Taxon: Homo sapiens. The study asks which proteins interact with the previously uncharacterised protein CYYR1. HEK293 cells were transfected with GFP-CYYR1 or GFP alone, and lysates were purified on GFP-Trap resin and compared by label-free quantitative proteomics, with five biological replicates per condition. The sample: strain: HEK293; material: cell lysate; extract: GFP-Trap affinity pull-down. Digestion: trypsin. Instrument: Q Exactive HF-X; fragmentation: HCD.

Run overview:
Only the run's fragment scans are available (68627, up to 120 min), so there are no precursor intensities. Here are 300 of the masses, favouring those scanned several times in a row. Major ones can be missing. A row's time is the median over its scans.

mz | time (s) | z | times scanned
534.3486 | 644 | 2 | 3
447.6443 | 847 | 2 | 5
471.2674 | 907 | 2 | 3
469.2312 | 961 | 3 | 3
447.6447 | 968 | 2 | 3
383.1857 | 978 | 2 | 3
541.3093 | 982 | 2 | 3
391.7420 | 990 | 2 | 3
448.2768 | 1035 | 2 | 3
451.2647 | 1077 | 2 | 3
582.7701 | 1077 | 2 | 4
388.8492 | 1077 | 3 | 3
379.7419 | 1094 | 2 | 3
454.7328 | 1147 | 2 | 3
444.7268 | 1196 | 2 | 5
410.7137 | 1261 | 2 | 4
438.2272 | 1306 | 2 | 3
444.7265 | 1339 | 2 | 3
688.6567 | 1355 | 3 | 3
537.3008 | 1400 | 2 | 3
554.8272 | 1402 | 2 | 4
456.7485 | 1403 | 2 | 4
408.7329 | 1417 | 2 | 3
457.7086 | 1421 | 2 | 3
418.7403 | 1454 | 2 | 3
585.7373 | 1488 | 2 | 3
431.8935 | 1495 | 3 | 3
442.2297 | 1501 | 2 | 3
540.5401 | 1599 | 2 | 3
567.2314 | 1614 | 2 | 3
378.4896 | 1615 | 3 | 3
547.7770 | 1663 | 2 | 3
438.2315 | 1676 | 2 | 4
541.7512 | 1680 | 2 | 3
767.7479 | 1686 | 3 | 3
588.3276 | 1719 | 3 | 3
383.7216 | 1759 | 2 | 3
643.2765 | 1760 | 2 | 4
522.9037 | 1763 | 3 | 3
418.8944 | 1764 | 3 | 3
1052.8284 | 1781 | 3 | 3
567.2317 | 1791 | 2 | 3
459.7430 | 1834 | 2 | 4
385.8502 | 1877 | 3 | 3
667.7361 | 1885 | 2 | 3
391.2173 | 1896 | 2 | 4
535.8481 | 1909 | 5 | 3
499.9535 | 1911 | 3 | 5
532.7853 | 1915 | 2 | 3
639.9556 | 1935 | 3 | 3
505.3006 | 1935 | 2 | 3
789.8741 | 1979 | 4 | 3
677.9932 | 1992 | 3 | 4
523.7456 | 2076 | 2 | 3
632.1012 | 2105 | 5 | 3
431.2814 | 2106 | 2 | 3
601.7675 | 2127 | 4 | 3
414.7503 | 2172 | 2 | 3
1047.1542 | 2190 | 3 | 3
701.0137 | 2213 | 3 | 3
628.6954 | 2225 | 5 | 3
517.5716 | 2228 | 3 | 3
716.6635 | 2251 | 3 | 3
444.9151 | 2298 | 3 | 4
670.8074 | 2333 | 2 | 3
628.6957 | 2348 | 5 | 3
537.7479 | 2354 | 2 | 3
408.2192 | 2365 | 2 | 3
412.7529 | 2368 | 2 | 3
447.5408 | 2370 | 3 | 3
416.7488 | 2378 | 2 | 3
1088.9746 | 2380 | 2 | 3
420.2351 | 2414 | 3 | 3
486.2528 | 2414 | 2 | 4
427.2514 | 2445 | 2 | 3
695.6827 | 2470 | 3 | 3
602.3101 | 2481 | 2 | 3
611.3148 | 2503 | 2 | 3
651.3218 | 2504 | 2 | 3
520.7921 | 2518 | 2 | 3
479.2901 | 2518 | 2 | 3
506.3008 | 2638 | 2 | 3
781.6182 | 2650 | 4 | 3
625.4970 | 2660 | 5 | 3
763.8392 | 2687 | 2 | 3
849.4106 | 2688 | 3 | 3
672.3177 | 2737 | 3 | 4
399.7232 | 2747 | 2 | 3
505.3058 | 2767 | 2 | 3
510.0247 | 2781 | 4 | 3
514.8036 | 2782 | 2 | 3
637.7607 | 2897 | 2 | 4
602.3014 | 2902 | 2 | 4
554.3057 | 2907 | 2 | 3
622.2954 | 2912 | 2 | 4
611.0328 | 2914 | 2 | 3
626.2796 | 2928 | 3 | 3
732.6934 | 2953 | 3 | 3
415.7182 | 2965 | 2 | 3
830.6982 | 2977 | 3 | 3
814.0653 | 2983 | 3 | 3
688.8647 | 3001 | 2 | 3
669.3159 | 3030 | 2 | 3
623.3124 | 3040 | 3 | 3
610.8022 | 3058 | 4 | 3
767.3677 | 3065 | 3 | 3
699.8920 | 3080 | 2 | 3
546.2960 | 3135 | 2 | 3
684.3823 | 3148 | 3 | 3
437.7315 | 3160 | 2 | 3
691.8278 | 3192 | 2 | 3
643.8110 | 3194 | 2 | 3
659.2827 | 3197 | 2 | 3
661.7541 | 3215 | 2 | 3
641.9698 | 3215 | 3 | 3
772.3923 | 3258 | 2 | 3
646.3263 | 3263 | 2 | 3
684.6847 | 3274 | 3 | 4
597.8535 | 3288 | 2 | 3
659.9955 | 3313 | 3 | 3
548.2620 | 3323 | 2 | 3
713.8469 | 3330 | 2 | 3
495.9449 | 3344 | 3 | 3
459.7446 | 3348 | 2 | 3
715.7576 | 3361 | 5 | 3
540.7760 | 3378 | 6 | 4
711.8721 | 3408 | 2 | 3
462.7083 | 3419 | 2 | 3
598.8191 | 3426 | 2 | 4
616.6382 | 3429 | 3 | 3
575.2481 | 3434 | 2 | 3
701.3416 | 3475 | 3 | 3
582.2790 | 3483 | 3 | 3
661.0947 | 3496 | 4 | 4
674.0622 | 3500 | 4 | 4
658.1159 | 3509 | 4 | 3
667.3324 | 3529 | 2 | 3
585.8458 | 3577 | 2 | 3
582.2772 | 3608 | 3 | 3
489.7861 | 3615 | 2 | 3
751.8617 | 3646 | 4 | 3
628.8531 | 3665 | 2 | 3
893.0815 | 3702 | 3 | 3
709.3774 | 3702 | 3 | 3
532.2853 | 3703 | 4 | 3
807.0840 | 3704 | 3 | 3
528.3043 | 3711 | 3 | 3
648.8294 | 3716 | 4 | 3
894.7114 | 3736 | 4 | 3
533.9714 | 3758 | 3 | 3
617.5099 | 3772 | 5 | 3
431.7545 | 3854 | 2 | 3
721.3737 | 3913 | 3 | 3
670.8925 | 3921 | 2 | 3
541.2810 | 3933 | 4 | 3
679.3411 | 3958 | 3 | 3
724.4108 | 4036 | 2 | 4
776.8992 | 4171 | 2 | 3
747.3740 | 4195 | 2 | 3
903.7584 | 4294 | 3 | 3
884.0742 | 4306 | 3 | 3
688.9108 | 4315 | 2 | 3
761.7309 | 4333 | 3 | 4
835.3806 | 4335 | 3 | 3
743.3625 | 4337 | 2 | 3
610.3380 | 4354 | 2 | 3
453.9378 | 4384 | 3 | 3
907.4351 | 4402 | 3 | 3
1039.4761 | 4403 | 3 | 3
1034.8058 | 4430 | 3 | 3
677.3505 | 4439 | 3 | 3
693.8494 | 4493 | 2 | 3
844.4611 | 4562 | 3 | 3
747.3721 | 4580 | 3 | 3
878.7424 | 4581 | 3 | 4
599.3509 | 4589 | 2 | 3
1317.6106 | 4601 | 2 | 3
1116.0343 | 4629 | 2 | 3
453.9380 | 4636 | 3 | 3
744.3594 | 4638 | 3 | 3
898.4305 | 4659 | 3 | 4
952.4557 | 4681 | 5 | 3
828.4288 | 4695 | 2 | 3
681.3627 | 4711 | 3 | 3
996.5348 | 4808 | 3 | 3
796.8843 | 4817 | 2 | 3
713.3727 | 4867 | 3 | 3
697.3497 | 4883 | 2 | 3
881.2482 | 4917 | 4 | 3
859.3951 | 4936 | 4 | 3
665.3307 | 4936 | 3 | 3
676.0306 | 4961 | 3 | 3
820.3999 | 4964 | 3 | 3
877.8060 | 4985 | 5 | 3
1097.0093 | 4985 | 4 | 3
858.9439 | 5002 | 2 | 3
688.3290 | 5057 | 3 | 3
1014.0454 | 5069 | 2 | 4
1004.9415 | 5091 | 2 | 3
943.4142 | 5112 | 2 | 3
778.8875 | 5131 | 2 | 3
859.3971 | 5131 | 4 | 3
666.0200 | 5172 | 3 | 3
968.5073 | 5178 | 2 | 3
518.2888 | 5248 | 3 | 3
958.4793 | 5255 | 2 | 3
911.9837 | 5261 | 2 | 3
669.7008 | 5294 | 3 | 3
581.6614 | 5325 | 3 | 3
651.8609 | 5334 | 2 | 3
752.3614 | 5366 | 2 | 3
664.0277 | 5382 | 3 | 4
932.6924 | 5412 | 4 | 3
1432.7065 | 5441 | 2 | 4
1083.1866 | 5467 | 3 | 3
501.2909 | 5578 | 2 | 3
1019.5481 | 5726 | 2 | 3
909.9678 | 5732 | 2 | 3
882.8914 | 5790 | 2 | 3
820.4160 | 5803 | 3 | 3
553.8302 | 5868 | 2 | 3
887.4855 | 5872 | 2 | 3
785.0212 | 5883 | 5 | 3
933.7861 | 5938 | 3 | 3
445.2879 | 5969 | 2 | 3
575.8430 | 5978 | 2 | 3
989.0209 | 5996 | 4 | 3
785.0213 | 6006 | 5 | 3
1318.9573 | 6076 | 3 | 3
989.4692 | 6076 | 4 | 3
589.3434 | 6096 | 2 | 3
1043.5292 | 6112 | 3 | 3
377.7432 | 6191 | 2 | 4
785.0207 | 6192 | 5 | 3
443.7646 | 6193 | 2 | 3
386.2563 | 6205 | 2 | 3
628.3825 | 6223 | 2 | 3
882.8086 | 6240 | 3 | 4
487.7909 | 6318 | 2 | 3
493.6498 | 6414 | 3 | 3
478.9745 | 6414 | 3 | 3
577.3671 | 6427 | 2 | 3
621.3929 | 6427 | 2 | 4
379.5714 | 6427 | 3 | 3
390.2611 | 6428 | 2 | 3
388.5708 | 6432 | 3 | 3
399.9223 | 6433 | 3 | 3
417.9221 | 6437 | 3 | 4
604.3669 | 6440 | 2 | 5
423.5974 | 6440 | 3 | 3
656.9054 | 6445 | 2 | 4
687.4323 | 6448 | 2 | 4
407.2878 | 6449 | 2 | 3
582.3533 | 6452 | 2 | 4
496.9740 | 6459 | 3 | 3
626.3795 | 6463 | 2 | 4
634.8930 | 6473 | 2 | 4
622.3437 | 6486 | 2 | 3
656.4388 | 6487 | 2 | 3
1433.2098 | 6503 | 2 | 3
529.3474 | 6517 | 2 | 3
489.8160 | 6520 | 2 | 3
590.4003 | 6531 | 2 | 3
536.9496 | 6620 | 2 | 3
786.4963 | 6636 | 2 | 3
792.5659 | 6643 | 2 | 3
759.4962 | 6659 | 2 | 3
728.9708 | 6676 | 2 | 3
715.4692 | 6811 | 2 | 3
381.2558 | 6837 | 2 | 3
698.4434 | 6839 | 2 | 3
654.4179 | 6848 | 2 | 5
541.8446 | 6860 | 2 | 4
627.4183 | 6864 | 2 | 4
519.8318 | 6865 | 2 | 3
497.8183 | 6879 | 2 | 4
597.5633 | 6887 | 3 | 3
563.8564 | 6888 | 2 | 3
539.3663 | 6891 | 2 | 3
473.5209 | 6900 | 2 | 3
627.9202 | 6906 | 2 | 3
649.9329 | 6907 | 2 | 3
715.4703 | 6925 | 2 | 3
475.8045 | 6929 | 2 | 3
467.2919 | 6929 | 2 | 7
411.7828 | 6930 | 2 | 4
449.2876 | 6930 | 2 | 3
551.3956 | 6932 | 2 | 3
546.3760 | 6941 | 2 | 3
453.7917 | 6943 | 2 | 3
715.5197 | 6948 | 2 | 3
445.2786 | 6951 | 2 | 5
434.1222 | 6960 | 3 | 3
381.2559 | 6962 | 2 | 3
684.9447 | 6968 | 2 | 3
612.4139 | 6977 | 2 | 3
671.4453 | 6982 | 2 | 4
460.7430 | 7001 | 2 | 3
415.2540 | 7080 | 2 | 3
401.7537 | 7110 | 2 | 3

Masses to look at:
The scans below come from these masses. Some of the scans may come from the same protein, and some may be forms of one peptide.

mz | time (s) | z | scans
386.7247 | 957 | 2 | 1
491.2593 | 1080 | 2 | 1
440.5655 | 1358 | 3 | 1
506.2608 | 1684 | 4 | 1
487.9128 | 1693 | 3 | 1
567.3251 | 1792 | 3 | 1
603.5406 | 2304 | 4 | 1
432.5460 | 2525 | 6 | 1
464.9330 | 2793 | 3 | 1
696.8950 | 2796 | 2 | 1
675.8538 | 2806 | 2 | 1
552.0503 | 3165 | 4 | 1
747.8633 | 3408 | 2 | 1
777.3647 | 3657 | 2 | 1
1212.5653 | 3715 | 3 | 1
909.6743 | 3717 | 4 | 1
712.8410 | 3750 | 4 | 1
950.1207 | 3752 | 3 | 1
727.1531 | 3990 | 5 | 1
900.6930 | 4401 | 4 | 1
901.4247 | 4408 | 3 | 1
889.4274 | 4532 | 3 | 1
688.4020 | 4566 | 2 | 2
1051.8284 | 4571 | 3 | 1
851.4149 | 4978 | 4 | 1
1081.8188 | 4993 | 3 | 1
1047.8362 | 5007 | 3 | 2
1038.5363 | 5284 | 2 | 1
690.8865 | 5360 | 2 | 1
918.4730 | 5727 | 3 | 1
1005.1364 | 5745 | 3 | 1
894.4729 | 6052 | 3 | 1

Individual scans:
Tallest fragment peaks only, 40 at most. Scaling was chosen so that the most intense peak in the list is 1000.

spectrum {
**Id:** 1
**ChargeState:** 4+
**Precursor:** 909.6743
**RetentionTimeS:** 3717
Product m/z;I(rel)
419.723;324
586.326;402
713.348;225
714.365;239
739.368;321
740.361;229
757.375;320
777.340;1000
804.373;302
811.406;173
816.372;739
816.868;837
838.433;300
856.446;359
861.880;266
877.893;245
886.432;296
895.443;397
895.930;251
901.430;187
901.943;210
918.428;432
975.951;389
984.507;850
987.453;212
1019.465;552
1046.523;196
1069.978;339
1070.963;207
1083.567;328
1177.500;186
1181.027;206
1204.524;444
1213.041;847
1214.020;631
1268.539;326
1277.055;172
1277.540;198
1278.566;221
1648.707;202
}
Best hit: IGVGGGAASSVQVQGDNTSDLDFGAVQRGDPEM[Oxidation]EQK
Estimated probability: 0.90
Other candidates: none in contention
What each peak is: 713.348 = y6-CH4SO; 739.368 = b10-H2O; 757.375 = b10; 777.340 = y6; 804.373 = y14++; 838.433 = b11-H2O; 856.446 = b11; 861.880 = y15++; 886.432 = y16-CH4SO++; 918.428 = y16++; 975.951 = y17++; 984.507 = b12; 987.453 = y18-CH4SO++; 1019.465 = y18++; 1069.978 = y19++; 1083.567 = b13; 1181.027 = y22-CH4SO++; 1204.524 = y22-NH3++; 1213.041 = y22++; 1268.539 = y23-NH3++; 1277.055 = y23++

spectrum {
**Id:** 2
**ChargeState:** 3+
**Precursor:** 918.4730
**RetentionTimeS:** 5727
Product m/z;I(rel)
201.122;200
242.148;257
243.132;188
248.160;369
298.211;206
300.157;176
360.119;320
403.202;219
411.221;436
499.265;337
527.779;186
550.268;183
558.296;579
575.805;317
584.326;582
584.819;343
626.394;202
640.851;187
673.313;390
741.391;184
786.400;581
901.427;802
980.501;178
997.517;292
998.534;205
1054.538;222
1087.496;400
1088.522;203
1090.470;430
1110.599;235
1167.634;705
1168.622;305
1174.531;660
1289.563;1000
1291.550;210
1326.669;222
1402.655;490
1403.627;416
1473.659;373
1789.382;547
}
Best hit: LALEKANQELGLALDSWDLDFYTK
Estimated probability: 0.99
Other candidates: none in contention
What each peak is: 242.148 = internal GLA; 243.132 = internal LE; 248.160 = y2; 298.211 = b3; 411.221 = y3; 499.265 = b9++; 558.296 = y4; 575.805 = b11-NH3++; 584.326 = b11++; 626.394 = b6; 673.313 = y5; 786.400 = y6; 901.427 = y7; 980.501 = b9-NH3; 997.517 = b9; 1087.496 = y8; 1110.599 = b10; 1167.634 = b11; 1174.531 = y9; 1289.563 = y10; 1402.655 = y11

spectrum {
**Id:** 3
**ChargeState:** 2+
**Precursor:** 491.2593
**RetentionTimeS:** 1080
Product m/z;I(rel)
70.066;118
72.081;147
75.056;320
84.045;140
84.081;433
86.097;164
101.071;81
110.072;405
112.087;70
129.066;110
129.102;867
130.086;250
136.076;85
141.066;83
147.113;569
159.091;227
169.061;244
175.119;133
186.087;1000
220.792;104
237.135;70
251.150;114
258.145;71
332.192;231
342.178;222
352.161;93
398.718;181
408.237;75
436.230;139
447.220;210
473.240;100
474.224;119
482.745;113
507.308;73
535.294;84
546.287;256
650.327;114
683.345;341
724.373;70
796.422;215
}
Best hit: GQLHVDGQK
Estimated probability: 0.99
Other candidates: none in contention
What each peak is: 72.081 = imm. V; 84.045 = imm. Q-NH3; 84.081 = imm. K-NH3; 86.097 = imm. L/I; 101.071 = imm. Q; 110.072 = imm. H; 129.102 = y1-H2O; 130.086 = y1-NH3; 147.113 = y1; 169.061 = b2-NH3; 186.087 = b2; 237.135 = internal HV; 251.150 = internal LH; 258.145 = y2-NH3; 332.192 = y3; 342.178 = y6++; 352.161 = internal HVD; 398.718 = y7++; 408.237 = a4; 436.230 = b4; 447.220 = y4; 482.745 = p-NH3++; 535.294 = b5; 546.287 = y5; 650.327 = b6; 683.345 = y6; 796.422 = y7

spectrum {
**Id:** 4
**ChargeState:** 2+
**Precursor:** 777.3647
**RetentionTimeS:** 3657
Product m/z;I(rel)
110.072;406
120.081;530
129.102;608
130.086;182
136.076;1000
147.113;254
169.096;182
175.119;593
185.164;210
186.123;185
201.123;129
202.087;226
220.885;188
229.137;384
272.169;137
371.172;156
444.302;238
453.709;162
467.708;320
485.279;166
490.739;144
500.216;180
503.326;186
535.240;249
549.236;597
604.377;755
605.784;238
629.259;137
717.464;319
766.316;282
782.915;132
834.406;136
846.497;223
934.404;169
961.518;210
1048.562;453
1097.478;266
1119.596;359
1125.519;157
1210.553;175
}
Best hit: [Gln->pyro-Glu]-QGIYEEYEDIRR
Estimated probability: 0.90
Other candidates: none in contention
What each peak is: 136.076 = imm. Y; 175.119 = y1; 444.302 = y3; 490.739 = y7++; 834.406 = y6-NH3

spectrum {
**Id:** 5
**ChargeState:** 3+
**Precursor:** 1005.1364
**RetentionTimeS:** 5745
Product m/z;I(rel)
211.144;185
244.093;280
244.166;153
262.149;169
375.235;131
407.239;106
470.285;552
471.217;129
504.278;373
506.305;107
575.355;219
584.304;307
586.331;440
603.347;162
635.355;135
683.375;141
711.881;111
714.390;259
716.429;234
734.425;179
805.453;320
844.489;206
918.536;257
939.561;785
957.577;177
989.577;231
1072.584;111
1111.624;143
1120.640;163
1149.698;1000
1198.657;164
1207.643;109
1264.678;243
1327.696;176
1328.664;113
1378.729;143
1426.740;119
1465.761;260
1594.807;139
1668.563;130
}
Best hit: TMLEDLGM[Oxidation]DDEGDDDPVPLPNVNAAILK
Estimated probability: 0.30
Other candidates: TM[Oxidation]LEDLGMDDEGDDDPVPLPNVNAAILK 0.30
These differ only in where the modification sits.
What each peak is (first sequence): 470.285 = y9++; 575.355 = y11++; 635.355 = internal PLPNVN; 939.561 = y9; 1149.698 = y11

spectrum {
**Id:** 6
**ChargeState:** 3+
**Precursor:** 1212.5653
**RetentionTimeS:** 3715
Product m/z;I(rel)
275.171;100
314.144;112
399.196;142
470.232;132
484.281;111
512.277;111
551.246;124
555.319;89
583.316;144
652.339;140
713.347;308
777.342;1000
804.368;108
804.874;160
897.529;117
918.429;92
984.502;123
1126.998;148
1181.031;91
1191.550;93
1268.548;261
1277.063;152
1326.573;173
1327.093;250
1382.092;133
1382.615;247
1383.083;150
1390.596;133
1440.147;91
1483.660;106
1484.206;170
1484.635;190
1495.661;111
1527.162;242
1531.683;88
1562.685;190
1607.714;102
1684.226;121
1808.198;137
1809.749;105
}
Same neutral mass as scan 1, in a different charge state and at about the same time. Shared peaks include that scan's b12, y6, y14++, y16++ and y23++.
Best hit: IGVGGGAASSVQVQGDNTSDLDFGAVQRGDPEM[Oxidation]EQK
Estimated probability: 0.90
Other candidates: none in contention
What each peak is: 275.171 = y2; 484.281 = a7; 512.277 = b7; 551.246 = y4; 555.319 = a8; 583.316 = b8; 652.339 = b9-H2O; 777.342 = y6; 804.368 = y14++; 804.874 = y14++ iso1; 918.429 = y16++; 984.502 = b12; 1126.998 = y20++; 1268.548 = y23-NH3++; 1277.063 = y23++; 1326.573 = y24++; 1382.092 = y25-NH3++; 1390.596 = y25++; 1440.147 = y26++; 1483.660 = y27++; 1527.162 = y28++; 1562.685 = y29++; 1607.714 = b33-H2O++

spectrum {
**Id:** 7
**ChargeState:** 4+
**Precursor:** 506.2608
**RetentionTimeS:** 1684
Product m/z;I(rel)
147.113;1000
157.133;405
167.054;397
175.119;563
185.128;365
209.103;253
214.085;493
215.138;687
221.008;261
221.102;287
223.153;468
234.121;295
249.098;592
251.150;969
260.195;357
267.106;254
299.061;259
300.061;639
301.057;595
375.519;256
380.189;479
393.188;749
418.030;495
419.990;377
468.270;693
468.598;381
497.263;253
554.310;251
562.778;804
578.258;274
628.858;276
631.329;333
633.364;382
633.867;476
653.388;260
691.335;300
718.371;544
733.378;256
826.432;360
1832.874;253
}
Best hit: IEHLYKNPQAHIEGNMK
Estimated probability: 0.85
Other candidates: none in contention
What each peak is: 147.113 = y1; 215.138 = a2; 375.519 = y10+++; 380.189 = b3; 562.778 = y10++; 578.258 = y5; 691.335 = y6

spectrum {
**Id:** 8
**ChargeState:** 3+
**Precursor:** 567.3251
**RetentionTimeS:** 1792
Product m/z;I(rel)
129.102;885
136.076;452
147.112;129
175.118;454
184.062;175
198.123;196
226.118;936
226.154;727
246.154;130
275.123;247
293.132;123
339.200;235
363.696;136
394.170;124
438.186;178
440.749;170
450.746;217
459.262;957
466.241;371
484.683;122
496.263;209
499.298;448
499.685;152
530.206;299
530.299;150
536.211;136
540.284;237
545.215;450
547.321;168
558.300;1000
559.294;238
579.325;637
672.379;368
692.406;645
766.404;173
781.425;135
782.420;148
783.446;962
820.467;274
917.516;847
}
Best hit: RQVSSPKPQIIYGAR
Estimated probability: 0.99
Other candidates: none in contention
What each peak is: 136.076 = imm. Y; 175.118 = y1; 198.123 = internal PQ-CO; 226.118 = internal PQ; 226.154 = internal PK; 246.154 = y2; 339.200 = internal PQI; 440.749 = b8++; 450.746 = y8-NH3++; 459.262 = y8++; 466.241 = y4; 496.263 = b9-NH3++; 530.299 = a5; 540.284 = b5-H2O; 558.300 = b5; 579.325 = y5; 692.406 = y6; 783.446 = b7; 820.467 = y7; 917.516 = y8

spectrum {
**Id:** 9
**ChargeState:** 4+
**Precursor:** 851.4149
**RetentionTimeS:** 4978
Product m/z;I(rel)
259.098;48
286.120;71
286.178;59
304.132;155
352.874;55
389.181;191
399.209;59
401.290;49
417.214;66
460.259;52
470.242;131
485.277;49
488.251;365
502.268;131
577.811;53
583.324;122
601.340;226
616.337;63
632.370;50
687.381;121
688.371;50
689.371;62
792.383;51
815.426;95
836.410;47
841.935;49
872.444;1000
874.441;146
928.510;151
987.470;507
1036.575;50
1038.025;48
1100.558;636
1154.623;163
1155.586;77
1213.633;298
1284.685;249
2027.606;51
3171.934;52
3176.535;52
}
Best hit: GM[Oxidation]EGAVLPVWSAHGEGYVAFSSPELQAQIEAR
Estimated probability: 0.60
Other candidates: none in contention
What each peak is: 399.209 = y7-H2O++; 577.811 = y10++; 616.337 = y5; 687.381 = y6; 815.426 = y7; 928.510 = y8; 1154.623 = y10

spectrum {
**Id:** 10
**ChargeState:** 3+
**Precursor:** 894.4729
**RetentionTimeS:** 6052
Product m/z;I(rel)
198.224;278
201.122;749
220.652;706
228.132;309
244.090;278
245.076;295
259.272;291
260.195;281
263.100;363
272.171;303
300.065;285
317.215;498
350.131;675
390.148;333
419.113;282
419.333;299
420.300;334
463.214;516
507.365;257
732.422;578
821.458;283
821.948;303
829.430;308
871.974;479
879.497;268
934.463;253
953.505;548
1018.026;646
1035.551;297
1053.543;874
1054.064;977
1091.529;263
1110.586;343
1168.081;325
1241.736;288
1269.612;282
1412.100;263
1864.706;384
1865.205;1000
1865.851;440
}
Best hit: ISFDLAEYTADVDGVGTLRLLDAVK
Estimated probability: 0.90
Other candidates: none in contention
What each peak is: 201.122 = b2; 317.215 = y3; 350.131 = internal SFD; 463.214 = b4; 821.458 = y16++; 871.974 = y17++; 953.505 = y18++; 1018.026 = y19++; 1053.543 = y20++; 1241.736 = y12

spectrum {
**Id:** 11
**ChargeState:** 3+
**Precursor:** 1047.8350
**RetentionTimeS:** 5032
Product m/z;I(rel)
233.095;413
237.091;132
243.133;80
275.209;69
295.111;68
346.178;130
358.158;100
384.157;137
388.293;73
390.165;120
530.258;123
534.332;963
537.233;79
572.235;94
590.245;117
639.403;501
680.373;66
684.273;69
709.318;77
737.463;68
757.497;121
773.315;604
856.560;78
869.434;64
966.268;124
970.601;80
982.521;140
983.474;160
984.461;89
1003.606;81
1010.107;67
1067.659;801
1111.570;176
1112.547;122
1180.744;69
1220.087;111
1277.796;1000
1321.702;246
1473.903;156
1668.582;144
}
Best hit: TMLEDLGM[Oxidation]DDEGDDDPVPLPNVNAAILKK
Estimated probability: 0.90
Other candidates: none in contention
What each peak is: 233.095 = b2; 243.133 = internal LE; 275.209 = y2; 346.178 = b3; 358.158 = internal LED; 388.293 = y3; 534.332 = y10++; 572.235 = b5-H2O; 590.245 = b5; 639.403 = y12++; 737.463 = y14++; 757.497 = y7; 856.560 = y8; 970.601 = y9; 1067.659 = y10; 1180.744 = y11; 1220.087 = y23++; 1277.796 = y12; 1473.903 = y14; 1668.582 = b15
Likely interfering peptide: TNGKEPELLEPIPYEFM[Oxidation]A, 2+, precursor 1047.51. Ions: 237.091 = y2; 384.157 = y3; 530.258 = b5; 773.315 = y6; 869.434 = b8; 982.521 = b9; 1111.570 = b10; 1321.702 = b12

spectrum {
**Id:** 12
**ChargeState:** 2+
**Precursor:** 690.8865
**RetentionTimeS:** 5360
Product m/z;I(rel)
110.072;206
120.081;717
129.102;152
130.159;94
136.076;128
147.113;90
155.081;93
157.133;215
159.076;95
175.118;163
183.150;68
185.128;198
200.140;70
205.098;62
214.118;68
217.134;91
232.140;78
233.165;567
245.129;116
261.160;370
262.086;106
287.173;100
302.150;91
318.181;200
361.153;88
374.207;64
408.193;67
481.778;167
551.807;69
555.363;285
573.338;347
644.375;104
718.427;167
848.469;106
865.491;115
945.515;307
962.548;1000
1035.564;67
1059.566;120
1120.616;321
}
Best hit: LFGTPFYPLIGR
Estimated probability: 0.99
Other candidates: none in contention
What each peak is: 120.081 = imm. F; 136.076 = imm. Y; 159.076 = internal GT; 175.118 = y1; 205.098 = internal FG; 217.134 = internal PF-CO; 232.140 = y2; 233.165 = a2; 245.129 = internal PF; 261.160 = b2; 318.181 = b3; 374.207 = internal YPL; 408.193 = internal PFY; 481.778 = y8++; 551.807 = y10-H2O++; 555.363 = y5; 718.427 = y6; 848.469 = y7-NH3; 865.491 = y7; 945.515 = y8-NH3; 962.548 = y8; 1120.616 = y10

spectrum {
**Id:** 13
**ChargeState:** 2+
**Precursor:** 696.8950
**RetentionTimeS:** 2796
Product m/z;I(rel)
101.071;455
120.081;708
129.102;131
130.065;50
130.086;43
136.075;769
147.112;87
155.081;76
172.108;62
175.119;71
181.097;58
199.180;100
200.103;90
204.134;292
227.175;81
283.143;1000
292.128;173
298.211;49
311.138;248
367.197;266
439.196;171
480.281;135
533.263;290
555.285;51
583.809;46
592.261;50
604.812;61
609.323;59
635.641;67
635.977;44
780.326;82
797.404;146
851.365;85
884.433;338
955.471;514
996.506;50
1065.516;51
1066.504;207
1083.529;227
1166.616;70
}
Best hit: LLAVSDRYLGTGK
Estimated probability: 0.90
Other candidates: none in contention
What each peak is: 129.102 = y1-H2O; 130.086 = y1-NH3; 136.075 = imm. Y; 147.112 = y1; 199.180 = a2; 204.134 = y2; 227.175 = b2; 298.211 = b3; 583.809 = y11++; 996.506 = y9; 1166.616 = y11
Likely interfering peptide: FYQASTSELYGK, 2+, precursor 697.34. Ions: 311.138 = b2; 367.197 = y3; 439.196 = b3; 480.281 = y4; 609.323 = y5; 797.404 = y7; 884.433 = y8; 955.471 = y9; 1083.529 = y10

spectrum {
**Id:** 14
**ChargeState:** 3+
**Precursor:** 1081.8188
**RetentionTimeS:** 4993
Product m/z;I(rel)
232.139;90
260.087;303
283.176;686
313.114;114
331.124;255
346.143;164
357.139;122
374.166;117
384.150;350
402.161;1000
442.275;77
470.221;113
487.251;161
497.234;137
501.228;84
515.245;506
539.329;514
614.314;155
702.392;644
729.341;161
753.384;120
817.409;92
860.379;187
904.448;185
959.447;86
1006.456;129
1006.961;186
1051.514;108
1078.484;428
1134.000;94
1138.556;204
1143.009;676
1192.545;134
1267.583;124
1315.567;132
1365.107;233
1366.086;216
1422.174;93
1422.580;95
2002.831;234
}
Best hit: unidentified

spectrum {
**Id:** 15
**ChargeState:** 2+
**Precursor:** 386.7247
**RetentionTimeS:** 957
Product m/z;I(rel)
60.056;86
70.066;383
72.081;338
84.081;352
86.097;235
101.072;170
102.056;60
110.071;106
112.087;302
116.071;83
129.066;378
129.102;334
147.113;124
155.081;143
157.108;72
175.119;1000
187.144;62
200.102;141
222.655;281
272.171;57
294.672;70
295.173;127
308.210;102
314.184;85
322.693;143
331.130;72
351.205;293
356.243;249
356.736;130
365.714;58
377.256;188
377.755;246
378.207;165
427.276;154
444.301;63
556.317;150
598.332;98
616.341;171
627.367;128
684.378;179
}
Best hit: AGAELRR
Estimated probability: 0.99
Other candidates: none in contention
What each peak is: 86.097 = imm. L/I; 101.072 = a2; 102.056 = imm. E; 112.087 = imm. R-NH3; 129.066 = b2; 157.108 = y1-H2O; 175.119 = y1; 200.102 = b3; 314.184 = y5-NH3++; 322.693 = y5++; 351.205 = y6++; 378.207 = p-NH3++; 427.276 = y3-NH3; 444.301 = y3; 556.317 = y4-NH3; 598.332 = b6; 684.378 = y6-NH3

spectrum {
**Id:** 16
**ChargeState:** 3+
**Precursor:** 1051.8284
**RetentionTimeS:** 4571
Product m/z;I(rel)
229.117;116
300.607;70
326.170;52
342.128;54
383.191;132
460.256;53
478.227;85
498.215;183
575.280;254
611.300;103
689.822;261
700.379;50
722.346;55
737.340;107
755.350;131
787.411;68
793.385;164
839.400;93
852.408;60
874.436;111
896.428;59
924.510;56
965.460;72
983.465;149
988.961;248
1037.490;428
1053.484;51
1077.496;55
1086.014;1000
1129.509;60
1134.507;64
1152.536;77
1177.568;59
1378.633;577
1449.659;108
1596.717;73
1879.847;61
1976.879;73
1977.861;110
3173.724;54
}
Best hit: VEPVGEDLGSPPPPADFAPEDYSSFQHIR
Estimated probability: 0.99
Other candidates: none in contention
What each peak is: 229.117 = b2; 326.170 = b3; 342.128 = internal PED; 383.191 = internal EPVG; 478.227 = internal PPPAD; 498.215 = internal PVGED; 575.280 = internal PPPPAD; 611.300 = b6; 689.822 = y11++; 700.379 = y5; 787.411 = y6; 839.400 = b8; 874.436 = y7; 896.428 = b9; 965.460 = b10-H2O; 983.465 = b10; 988.961 = y17++; 1037.490 = y18++; 1077.496 = y19-NH3++; 1086.014 = y19++; 1129.509 = y20++; 1134.507 = y9-H2O; 1152.536 = y9; 1177.568 = b12; 1378.633 = y11; 1449.659 = y12; 1596.717 = y13; 1879.847 = y16; 1976.879 = y17

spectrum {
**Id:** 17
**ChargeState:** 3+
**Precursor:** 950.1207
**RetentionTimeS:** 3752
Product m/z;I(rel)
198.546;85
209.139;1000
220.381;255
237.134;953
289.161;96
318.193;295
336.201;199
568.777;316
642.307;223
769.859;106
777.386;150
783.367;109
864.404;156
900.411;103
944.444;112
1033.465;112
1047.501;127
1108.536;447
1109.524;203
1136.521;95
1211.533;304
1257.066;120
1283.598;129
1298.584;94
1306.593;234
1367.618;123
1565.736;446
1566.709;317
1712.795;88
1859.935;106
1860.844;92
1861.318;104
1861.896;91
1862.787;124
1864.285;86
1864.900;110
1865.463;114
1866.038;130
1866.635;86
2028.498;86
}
Best hit: HVVFTAETHNFPTGVCPFSGATTGTGGR
Estimated probability: 0.90
Other candidates: none in contention
What each peak is: 209.139 = a2; 237.134 = b2; 289.161 = y3; 318.193 = b3-H2O; 336.201 = b3; 568.777 = b10++; 642.307 = b11++; 769.859 = b14++; 777.386 = y9; 783.367 = y17++; 864.404 = y10; 944.444 = p-NH3+++; 1108.536 = y12; 1136.521 = b10; 1211.533 = y13; 1257.066 = y25++; 1283.598 = b11; 1306.593 = y26++; 1367.618 = y15; 1565.736 = y17; 1712.795 = y18

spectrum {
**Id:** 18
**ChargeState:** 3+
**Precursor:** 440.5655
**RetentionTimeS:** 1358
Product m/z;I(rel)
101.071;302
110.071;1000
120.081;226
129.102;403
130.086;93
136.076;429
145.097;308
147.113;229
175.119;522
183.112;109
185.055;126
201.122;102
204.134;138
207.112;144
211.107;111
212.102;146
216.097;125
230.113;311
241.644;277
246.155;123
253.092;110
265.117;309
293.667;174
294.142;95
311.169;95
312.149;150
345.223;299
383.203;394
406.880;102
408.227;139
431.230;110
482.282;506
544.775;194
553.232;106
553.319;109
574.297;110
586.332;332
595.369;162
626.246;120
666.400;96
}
Best hit: TAHDSNVLHVAR
Estimated probability: 0.99
Other candidates: none in contention
What each peak is: 110.071 = imm. H; 145.097 = a2; 175.119 = y1; 241.644 = y4++; 246.155 = y2; 345.223 = y3; 383.203 = y10+++; 406.880 = y11+++; 482.282 = y4; 574.297 = y10++; 595.369 = y5; 626.246 = b6

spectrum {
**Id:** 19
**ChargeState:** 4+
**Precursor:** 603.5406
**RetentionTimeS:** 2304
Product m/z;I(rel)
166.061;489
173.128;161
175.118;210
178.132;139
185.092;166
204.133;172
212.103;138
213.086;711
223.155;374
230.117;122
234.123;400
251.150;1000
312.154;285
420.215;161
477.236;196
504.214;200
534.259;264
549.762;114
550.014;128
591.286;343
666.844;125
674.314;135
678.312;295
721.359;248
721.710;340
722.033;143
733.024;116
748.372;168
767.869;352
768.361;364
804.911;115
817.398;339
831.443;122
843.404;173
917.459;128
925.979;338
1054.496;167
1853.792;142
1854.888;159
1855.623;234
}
Best hit: no peptide assigned

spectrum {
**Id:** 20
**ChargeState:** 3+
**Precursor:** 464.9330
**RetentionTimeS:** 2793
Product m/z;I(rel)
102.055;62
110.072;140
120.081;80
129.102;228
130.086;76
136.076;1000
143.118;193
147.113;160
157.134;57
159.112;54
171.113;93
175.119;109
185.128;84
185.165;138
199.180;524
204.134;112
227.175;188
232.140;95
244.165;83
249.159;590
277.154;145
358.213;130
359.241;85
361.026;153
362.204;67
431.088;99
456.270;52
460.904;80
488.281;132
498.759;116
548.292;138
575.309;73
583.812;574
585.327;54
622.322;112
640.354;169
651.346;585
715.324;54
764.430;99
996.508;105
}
The same neutral mass as scan 13, at another charge and at about the same time. The peaks in common include that scan's b2, y1, y2, y9 and y11++.
Best hit: LLAVSDRYLGTGK
Estimated probability: 0.99
Other candidates: none in contention
What each peak is: 129.102 = y1-H2O; 130.086 = y1-NH3; 136.076 = imm. Y; 143.118 = internal AV-CO; 147.113 = y1; 157.134 = internal LA-CO; 171.113 = internal AV; 185.128 = internal LA; 199.180 = a2; 204.134 = y2; 227.175 = b2; 362.204 = y4; 498.759 = y9++; 548.292 = y10++; 583.812 = y11++; 640.354 = y12++; 996.508 = y9
Likely interfering peptide: YLYEIAR, 2+, precursor 464.25. Ions: 175.119 = y1; 277.154 = b2; 359.241 = y3; 488.281 = y4; 651.346 = y5; 764.430 = y6

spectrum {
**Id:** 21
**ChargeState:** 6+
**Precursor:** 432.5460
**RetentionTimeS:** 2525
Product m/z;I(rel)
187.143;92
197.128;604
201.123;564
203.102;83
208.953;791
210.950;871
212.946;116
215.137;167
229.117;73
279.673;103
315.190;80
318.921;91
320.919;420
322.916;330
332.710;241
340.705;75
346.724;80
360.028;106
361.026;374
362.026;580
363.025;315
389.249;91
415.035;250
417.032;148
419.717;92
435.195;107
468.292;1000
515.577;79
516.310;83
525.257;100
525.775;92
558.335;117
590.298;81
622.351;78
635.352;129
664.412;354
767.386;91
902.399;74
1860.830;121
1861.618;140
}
Best hit: YRDAGLHCLELGHTGEAGPHAMVR
Estimated probability: 0.60
Other candidates: none in contention
What each peak is: 419.717 = y8++; 435.195 = b3; 767.386 = y7

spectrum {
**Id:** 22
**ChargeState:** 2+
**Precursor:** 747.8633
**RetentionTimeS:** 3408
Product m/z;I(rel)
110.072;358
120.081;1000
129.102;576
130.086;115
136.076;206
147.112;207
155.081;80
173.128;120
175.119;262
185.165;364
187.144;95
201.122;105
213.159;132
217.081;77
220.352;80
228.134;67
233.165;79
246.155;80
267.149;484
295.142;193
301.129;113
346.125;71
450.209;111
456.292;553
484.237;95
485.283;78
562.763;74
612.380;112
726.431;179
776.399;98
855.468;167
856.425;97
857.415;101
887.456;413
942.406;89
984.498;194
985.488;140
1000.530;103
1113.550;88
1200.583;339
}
Best hit: FFSEEENGVPIAR
Estimated probability: 0.99
Other candidates: none in contention
What each peak is: 120.081 = imm. F; 175.119 = y1; 217.081 = internal SE; 246.155 = y2; 267.149 = a2; 295.142 = b2; 346.125 = internal SEE; 456.292 = y4; 484.237 = y9-NH3++; 612.380 = y6; 726.431 = y7; 855.468 = y8; 984.498 = y9; 1113.550 = y10; 1200.583 = y11

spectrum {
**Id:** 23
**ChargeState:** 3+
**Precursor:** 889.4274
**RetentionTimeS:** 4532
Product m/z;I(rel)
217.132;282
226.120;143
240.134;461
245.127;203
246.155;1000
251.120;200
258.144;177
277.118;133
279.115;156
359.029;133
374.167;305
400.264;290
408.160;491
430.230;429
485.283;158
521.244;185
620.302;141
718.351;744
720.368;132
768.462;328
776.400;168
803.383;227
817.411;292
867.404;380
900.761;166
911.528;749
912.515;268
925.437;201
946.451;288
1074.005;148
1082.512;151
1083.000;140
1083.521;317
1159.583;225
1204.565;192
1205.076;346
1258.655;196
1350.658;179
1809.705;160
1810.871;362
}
Best hit: KEPFELEAFYTN[Deamidated]LHEVPYPDAR
Estimated probability: 0.75
Other candidates: none in contention
What each peak is: 240.134 = b2-H2O; 246.155 = y2; 258.144 = b2; 374.167 = internal EPF; 718.351 = y6; 817.411 = y7; 925.437 = b15++; 946.451 = y8; 1074.005 = y18-H2O++; 1083.000 = y18++; 1083.521 = y9; 1205.076 = y20++

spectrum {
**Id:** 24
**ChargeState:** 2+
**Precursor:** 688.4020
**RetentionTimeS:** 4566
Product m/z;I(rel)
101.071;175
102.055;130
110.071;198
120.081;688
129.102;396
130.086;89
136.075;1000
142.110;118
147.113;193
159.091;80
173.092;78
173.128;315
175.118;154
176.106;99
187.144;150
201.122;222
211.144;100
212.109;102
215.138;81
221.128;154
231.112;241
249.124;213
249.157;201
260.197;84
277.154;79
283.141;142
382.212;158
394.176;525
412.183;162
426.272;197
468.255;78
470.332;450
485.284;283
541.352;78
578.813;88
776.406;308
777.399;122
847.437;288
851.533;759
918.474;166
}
Best hit: FTYLPANVPIIK
Estimated probability: 0.99
Other candidates: none in contention
What each peak is: 120.081 = imm. F; 129.102 = y1-H2O; 130.086 = y1-NH3; 136.075 = imm. Y; 147.113 = y1; 211.144 = internal LP; 221.128 = a2; 231.112 = b2-H2O; 249.124 = b2; 249.157 = internal YL-CO; 260.197 = y2; 277.154 = internal YL; 283.141 = internal PAN; 394.176 = b3-H2O; 412.183 = b3; 426.272 = y8++; 470.332 = y4; 851.533 = y8

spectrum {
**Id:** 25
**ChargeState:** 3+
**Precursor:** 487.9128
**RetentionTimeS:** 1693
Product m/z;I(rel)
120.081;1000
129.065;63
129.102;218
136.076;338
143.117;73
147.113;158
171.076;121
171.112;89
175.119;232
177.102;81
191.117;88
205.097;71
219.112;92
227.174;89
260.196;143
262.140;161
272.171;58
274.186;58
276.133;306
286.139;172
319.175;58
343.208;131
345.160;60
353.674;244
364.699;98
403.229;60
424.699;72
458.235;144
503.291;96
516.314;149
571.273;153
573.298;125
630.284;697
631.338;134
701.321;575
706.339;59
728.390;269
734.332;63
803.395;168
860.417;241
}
Best hit: YRHNYPDLVER
Estimated probability: 0.99
Other candidates: none in contention
What each peak is: 136.076 = imm. Y; 175.119 = y1; 286.139 = b4++; 364.699 = y6++; 403.229 = y3; 516.314 = y4; 571.273 = b4; 631.338 = y5; 706.339 = a5; 728.390 = y6; 734.332 = b5

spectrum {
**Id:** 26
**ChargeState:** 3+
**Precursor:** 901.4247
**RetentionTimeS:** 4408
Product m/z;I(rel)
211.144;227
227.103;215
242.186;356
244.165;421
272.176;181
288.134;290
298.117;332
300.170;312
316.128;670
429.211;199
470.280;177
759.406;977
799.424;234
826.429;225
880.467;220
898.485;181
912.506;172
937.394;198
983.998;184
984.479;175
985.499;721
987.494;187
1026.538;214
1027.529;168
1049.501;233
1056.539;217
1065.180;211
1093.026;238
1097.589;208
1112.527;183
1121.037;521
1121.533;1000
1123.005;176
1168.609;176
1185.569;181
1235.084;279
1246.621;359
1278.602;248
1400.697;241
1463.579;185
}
Best hit: FSGGIGSMEADHISKEAPEPGMEVVK
Estimated probability: 0.90
Other candidates: none in contention
What each peak is: 759.406 = y7; 937.394 = b10; 985.499 = y9; 1049.501 = b21++; 1056.539 = y10; 1112.527 = y21-NH3++; 1121.037 = y21++; 1121.533 = y21++ iso1; 1185.569 = y11; 1278.602 = b25++; 1400.697 = y13

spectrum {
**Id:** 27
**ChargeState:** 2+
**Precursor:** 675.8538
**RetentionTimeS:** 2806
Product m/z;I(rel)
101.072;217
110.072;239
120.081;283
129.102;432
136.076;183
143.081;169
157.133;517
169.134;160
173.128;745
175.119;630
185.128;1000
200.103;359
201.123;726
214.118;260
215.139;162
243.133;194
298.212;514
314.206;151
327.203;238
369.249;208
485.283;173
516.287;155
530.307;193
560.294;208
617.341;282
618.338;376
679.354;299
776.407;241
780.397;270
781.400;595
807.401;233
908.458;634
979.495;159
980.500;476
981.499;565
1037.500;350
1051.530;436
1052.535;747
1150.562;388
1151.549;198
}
Best hit: SLLETQYQNVR
Estimated probability: 0.99
Other candidates: none in contention
What each peak is: 101.072 = imm. Q; 136.076 = imm. Y; 173.128 = a2; 175.119 = y1; 201.123 = b2; 314.206 = b3; 516.287 = y4; 679.354 = y5; 807.401 = y6; 908.458 = y7; 1037.500 = y8
Likely interfering peptide: ALIAAQYSGAQVR, 2+, precursor 674.37. Ions: 185.128 = b2; 298.212 = b3; 369.249 = b4; 530.307 = y5; 780.397 = y7; 979.495 = y9

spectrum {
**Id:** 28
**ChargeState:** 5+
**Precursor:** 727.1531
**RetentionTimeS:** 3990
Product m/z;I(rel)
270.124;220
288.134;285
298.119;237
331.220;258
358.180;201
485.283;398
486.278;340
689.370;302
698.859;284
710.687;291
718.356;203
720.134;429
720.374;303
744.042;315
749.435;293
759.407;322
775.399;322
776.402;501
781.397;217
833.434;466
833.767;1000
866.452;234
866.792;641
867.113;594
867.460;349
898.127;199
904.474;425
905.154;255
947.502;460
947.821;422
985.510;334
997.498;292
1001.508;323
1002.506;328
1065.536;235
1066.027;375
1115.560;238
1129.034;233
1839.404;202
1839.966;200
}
Best hit: EWIKPIM[Oxidation]FSGGIGSM[Oxidation]EADHISKEAPEPGMEVVK
Estimated probability: 0.35
Other candidates: EWIKPIM[Oxidation]FSGGIGSMEADHISKEAPEPGM[Oxidation]EVVK 0.20
These differ only in where the modification sits.
What each peak is (first sequence): 288.134 = a2; 298.119 = b2-H2O; 749.435 = b6-H2O; 759.407 = y7; 985.510 = y9; 1129.034 = y21++

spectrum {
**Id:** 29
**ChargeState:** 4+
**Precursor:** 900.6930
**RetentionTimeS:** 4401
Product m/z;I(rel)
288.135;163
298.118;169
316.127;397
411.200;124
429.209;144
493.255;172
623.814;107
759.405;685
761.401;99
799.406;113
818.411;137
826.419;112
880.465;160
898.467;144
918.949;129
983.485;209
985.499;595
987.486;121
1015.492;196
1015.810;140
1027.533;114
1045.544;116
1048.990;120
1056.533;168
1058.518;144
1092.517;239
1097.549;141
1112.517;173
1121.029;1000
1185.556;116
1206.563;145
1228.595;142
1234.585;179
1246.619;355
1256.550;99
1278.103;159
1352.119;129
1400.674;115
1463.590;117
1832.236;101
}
Compared with scan 26, the neutral mass is about 897.49 Da heavier. Shared peaks include scan 26's y7, y9, y10, y11, y13 and y21++.
Best hit: EWIKPIMFSGGIGSMEADHISKEAPEPGMEVVK
Estimated probability: 0.90
Other candidates: none in contention
What each peak is: 288.135 = a2; 298.118 = b2-H2O; 316.127 = b2; 411.200 = b3-H2O; 429.209 = b3; 493.255 = y9++; 623.814 = b11++; 759.405 = y7; 880.465 = b7-H2O; 898.467 = b7; 918.949 = y17++; 983.485 = y18++; 985.499 = y9; 1027.533 = b8-H2O; 1045.544 = b8; 1048.990 = y19++; 1056.533 = y10; 1092.517 = y20++; 1112.517 = y21-NH3++; 1121.029 = y21++; 1185.556 = y11; 1228.595 = b11-H2O; 1234.585 = y24++; 1246.619 = b11; 1278.103 = y25++; 1400.674 = y13

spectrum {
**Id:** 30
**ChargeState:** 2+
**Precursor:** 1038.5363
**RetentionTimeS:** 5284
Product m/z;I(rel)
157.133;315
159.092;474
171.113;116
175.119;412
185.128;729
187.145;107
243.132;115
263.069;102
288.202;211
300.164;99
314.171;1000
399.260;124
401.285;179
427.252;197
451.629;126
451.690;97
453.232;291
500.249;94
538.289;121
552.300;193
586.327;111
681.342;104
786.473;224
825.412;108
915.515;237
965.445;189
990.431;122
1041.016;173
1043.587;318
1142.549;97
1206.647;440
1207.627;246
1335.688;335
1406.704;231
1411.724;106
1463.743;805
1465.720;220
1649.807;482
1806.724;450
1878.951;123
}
Best hit: ALEIWGAEYQESNALLLR
Estimated probability: 0.99
Other candidates: none in contention
What each peak is: 157.133 = a2; 159.092 = imm. W; 175.119 = y1; 185.128 = b2; 243.132 = internal LE; 288.202 = y2; 314.171 = b3; 399.260 = a4; 401.285 = y3; 427.252 = b4; 786.473 = y7; 825.412 = y14++; 915.515 = y8; 1043.587 = y9; 1206.647 = y10; 1335.688 = y11; 1406.704 = y12; 1463.743 = y13; 1649.807 = y14

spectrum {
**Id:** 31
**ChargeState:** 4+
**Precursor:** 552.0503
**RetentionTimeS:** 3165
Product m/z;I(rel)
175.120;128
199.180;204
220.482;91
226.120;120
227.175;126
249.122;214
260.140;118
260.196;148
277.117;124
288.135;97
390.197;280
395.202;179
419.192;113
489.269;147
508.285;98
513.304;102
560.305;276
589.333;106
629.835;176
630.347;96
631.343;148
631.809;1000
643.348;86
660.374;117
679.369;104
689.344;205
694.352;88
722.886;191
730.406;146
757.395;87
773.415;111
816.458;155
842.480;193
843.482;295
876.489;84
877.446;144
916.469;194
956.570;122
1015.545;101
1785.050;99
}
Best hit: KIPSSFTSVDKVNIEAVGGEK
Estimated probability: 0.99
Other candidates: none in contention
What each peak is: 390.197 = y4; 419.192 = internal PSSF; 489.269 = y5; 513.304 = b5; 560.305 = y6; 629.835 = y12++; 643.348 = b6-NH3; 660.374 = b6; 679.369 = y13++; 689.344 = y7; 722.886 = y14++; 773.415 = y15++; 916.469 = y9; 1015.545 = y10

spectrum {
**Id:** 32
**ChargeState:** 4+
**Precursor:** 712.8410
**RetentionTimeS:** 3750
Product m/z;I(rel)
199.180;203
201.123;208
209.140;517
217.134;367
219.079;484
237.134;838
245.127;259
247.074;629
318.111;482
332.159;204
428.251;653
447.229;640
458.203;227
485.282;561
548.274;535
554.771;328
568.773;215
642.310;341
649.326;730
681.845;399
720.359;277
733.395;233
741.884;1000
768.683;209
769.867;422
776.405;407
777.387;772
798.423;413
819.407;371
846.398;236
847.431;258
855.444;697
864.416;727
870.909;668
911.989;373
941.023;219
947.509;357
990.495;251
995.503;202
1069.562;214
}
The same neutral mass as scan 17, at another charge and at about the same time. The peaks in common include that scan's b2, b10++, b11++, b14++, y9 and y10.
Best hit: HVVFTAETHNFPTGVCPFSGATTGTGGR
Estimated probability: 0.90
Other candidates: none in contention
What each peak is: 209.140 = a2; 217.134 = internal FP-CO; 237.134 = b2; 245.127 = internal FP; 332.159 = internal PFS; 447.229 = y5; 458.203 = internal PTGVC; 548.274 = y6; 554.771 = y12++; 568.773 = b10++; 642.310 = b11++; 649.326 = y7; 720.359 = y8; 769.867 = b14++; 777.387 = y9; 819.407 = b15++; 846.398 = y10-H2O; 864.416 = y10; 870.909 = b16++

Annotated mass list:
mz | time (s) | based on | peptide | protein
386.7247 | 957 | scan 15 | AGAELRR | PFAS (or a close relative)
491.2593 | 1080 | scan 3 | GQLHVDGQK | PFAS
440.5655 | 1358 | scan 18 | TAHDSNVLHVAR | WDR41
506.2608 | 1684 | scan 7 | IEHLYKNPQAHIEGNMK | GMDS
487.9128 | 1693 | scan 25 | YRHNYPDLVER | OGFR
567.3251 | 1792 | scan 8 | RQVSSPKPQIIYGAR | TRIM5
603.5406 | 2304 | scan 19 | unknown | -
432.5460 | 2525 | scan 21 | YRDAGLHCLELGHTGEAGPHAMVR (uncertain) | PFAS, if the peptide is right
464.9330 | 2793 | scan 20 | LLAVSDRYLGTGK | PITRM1
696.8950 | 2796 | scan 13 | LLAVSDRYLGTGK | PITRM1
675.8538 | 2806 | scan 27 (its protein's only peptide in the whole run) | SLLETQYQNVR | NAA80 (rests on one peptide)
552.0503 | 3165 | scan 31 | KIPSSFTSVDKVNIEAVGGEK | TUT4
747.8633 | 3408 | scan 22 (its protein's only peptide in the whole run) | FFSEEENGVPIAR | TUBD1 (rests on one peptide)
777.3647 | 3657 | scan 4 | [Gln->pyro-Glu]-QGIYEEYEDIRR | PTPN9
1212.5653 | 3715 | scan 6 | IGVGGGAASSVQVQGDNTSDLDFGAVQRGDPEM[Oxidation]EQK | PFAS
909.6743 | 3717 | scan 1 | IGVGGGAASSVQVQGDNTSDLDFGAVQRGDPEM[Oxidation]EQK | PFAS
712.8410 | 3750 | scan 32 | HVVFTAETHNFPTGVCPFSGATTGTGGR | PFAS
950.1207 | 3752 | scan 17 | HVVFTAETHNFPTGVCPFSGATTGTGGR | PFAS
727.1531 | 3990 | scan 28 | EWIKPIM[Oxidation]FSGGIGSM[Oxidation]EADHISKEAPEPGMEVVK (only a guess) | PFAS, if the peptide is right
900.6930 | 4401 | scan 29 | EWIKPIMFSGGIGSMEADHISKEAPEPGMEVVK | PFAS
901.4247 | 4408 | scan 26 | FSGGIGSMEADHISKEAPEPGMEVVK | PFAS
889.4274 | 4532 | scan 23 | KEPFELEAFYTN[Deamidated]LHEVPYPDAR (uncertain) | HSPA4L, if the peptide is right
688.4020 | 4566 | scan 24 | FTYLPANVPIIK | NFATC1
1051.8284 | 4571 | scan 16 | VEPVGEDLGSPPPPADFAPEDYSSFQHIR | NFATC1
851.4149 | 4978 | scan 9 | GM[Oxidation]EGAVLPVWSAHGEGYVAFSSPELQAQIEAR (uncertain) | PFAS, if the peptide is right
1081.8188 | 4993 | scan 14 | unknown | -
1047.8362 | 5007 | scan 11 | TMLEDLGM[Oxidation]DDEGDDDPVPLPNVNAAILKK | SKP1
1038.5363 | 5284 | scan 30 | ALEIWGAEYQESNALLLR | PFAS
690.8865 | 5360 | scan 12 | LFGTPFYPLIGR | TUT4
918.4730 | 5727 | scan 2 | LALEKANQELGLALDSWDLDFYTK | PFAS
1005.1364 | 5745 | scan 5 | TMLEDLGM[Oxidation]DDEGDDDPVPLPNVNAAILK (only a guess) | SKP1, if the peptide is right
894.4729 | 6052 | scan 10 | ISFDLAEYTADVDGVGTLRLLDAVK | GMDS

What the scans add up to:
- Scans 1, 2, 3, 6, 15, 17, 26, 29, 30 and 32: 8 peptides of Phosphoribosylformylglycinamidine synthase (PFAS, O15067). These scans cover residues 182-205, 237-245, 303-330, 419-451, 459-494, 551-568 and 1139-1145 of its 1338 residues. 1 of the peptides could also come from a close relative. Scans 9, 21 and 28 may belong here too.
- Scans 7 and 10: 2 peptides of GDP-mannose 4,6 dehydratase (GMDS, O60547). These scans cover residues 65-81 and 116-140 of its 372 residues.
- Scans 12 and 31: 2 peptides of Terminal uridylyltransferase 4 (TUT4, Q5TAX3). These scans cover residues 183-203 and 1261-1272 of its 1644 residues.
- Scans 16 and 24: 2 peptides of Nuclear factor of activated T-cells, cytoplasmic 1 (NFATC1, O95644). These scans cover residues 350-378 and 691-702 of its 943 residues.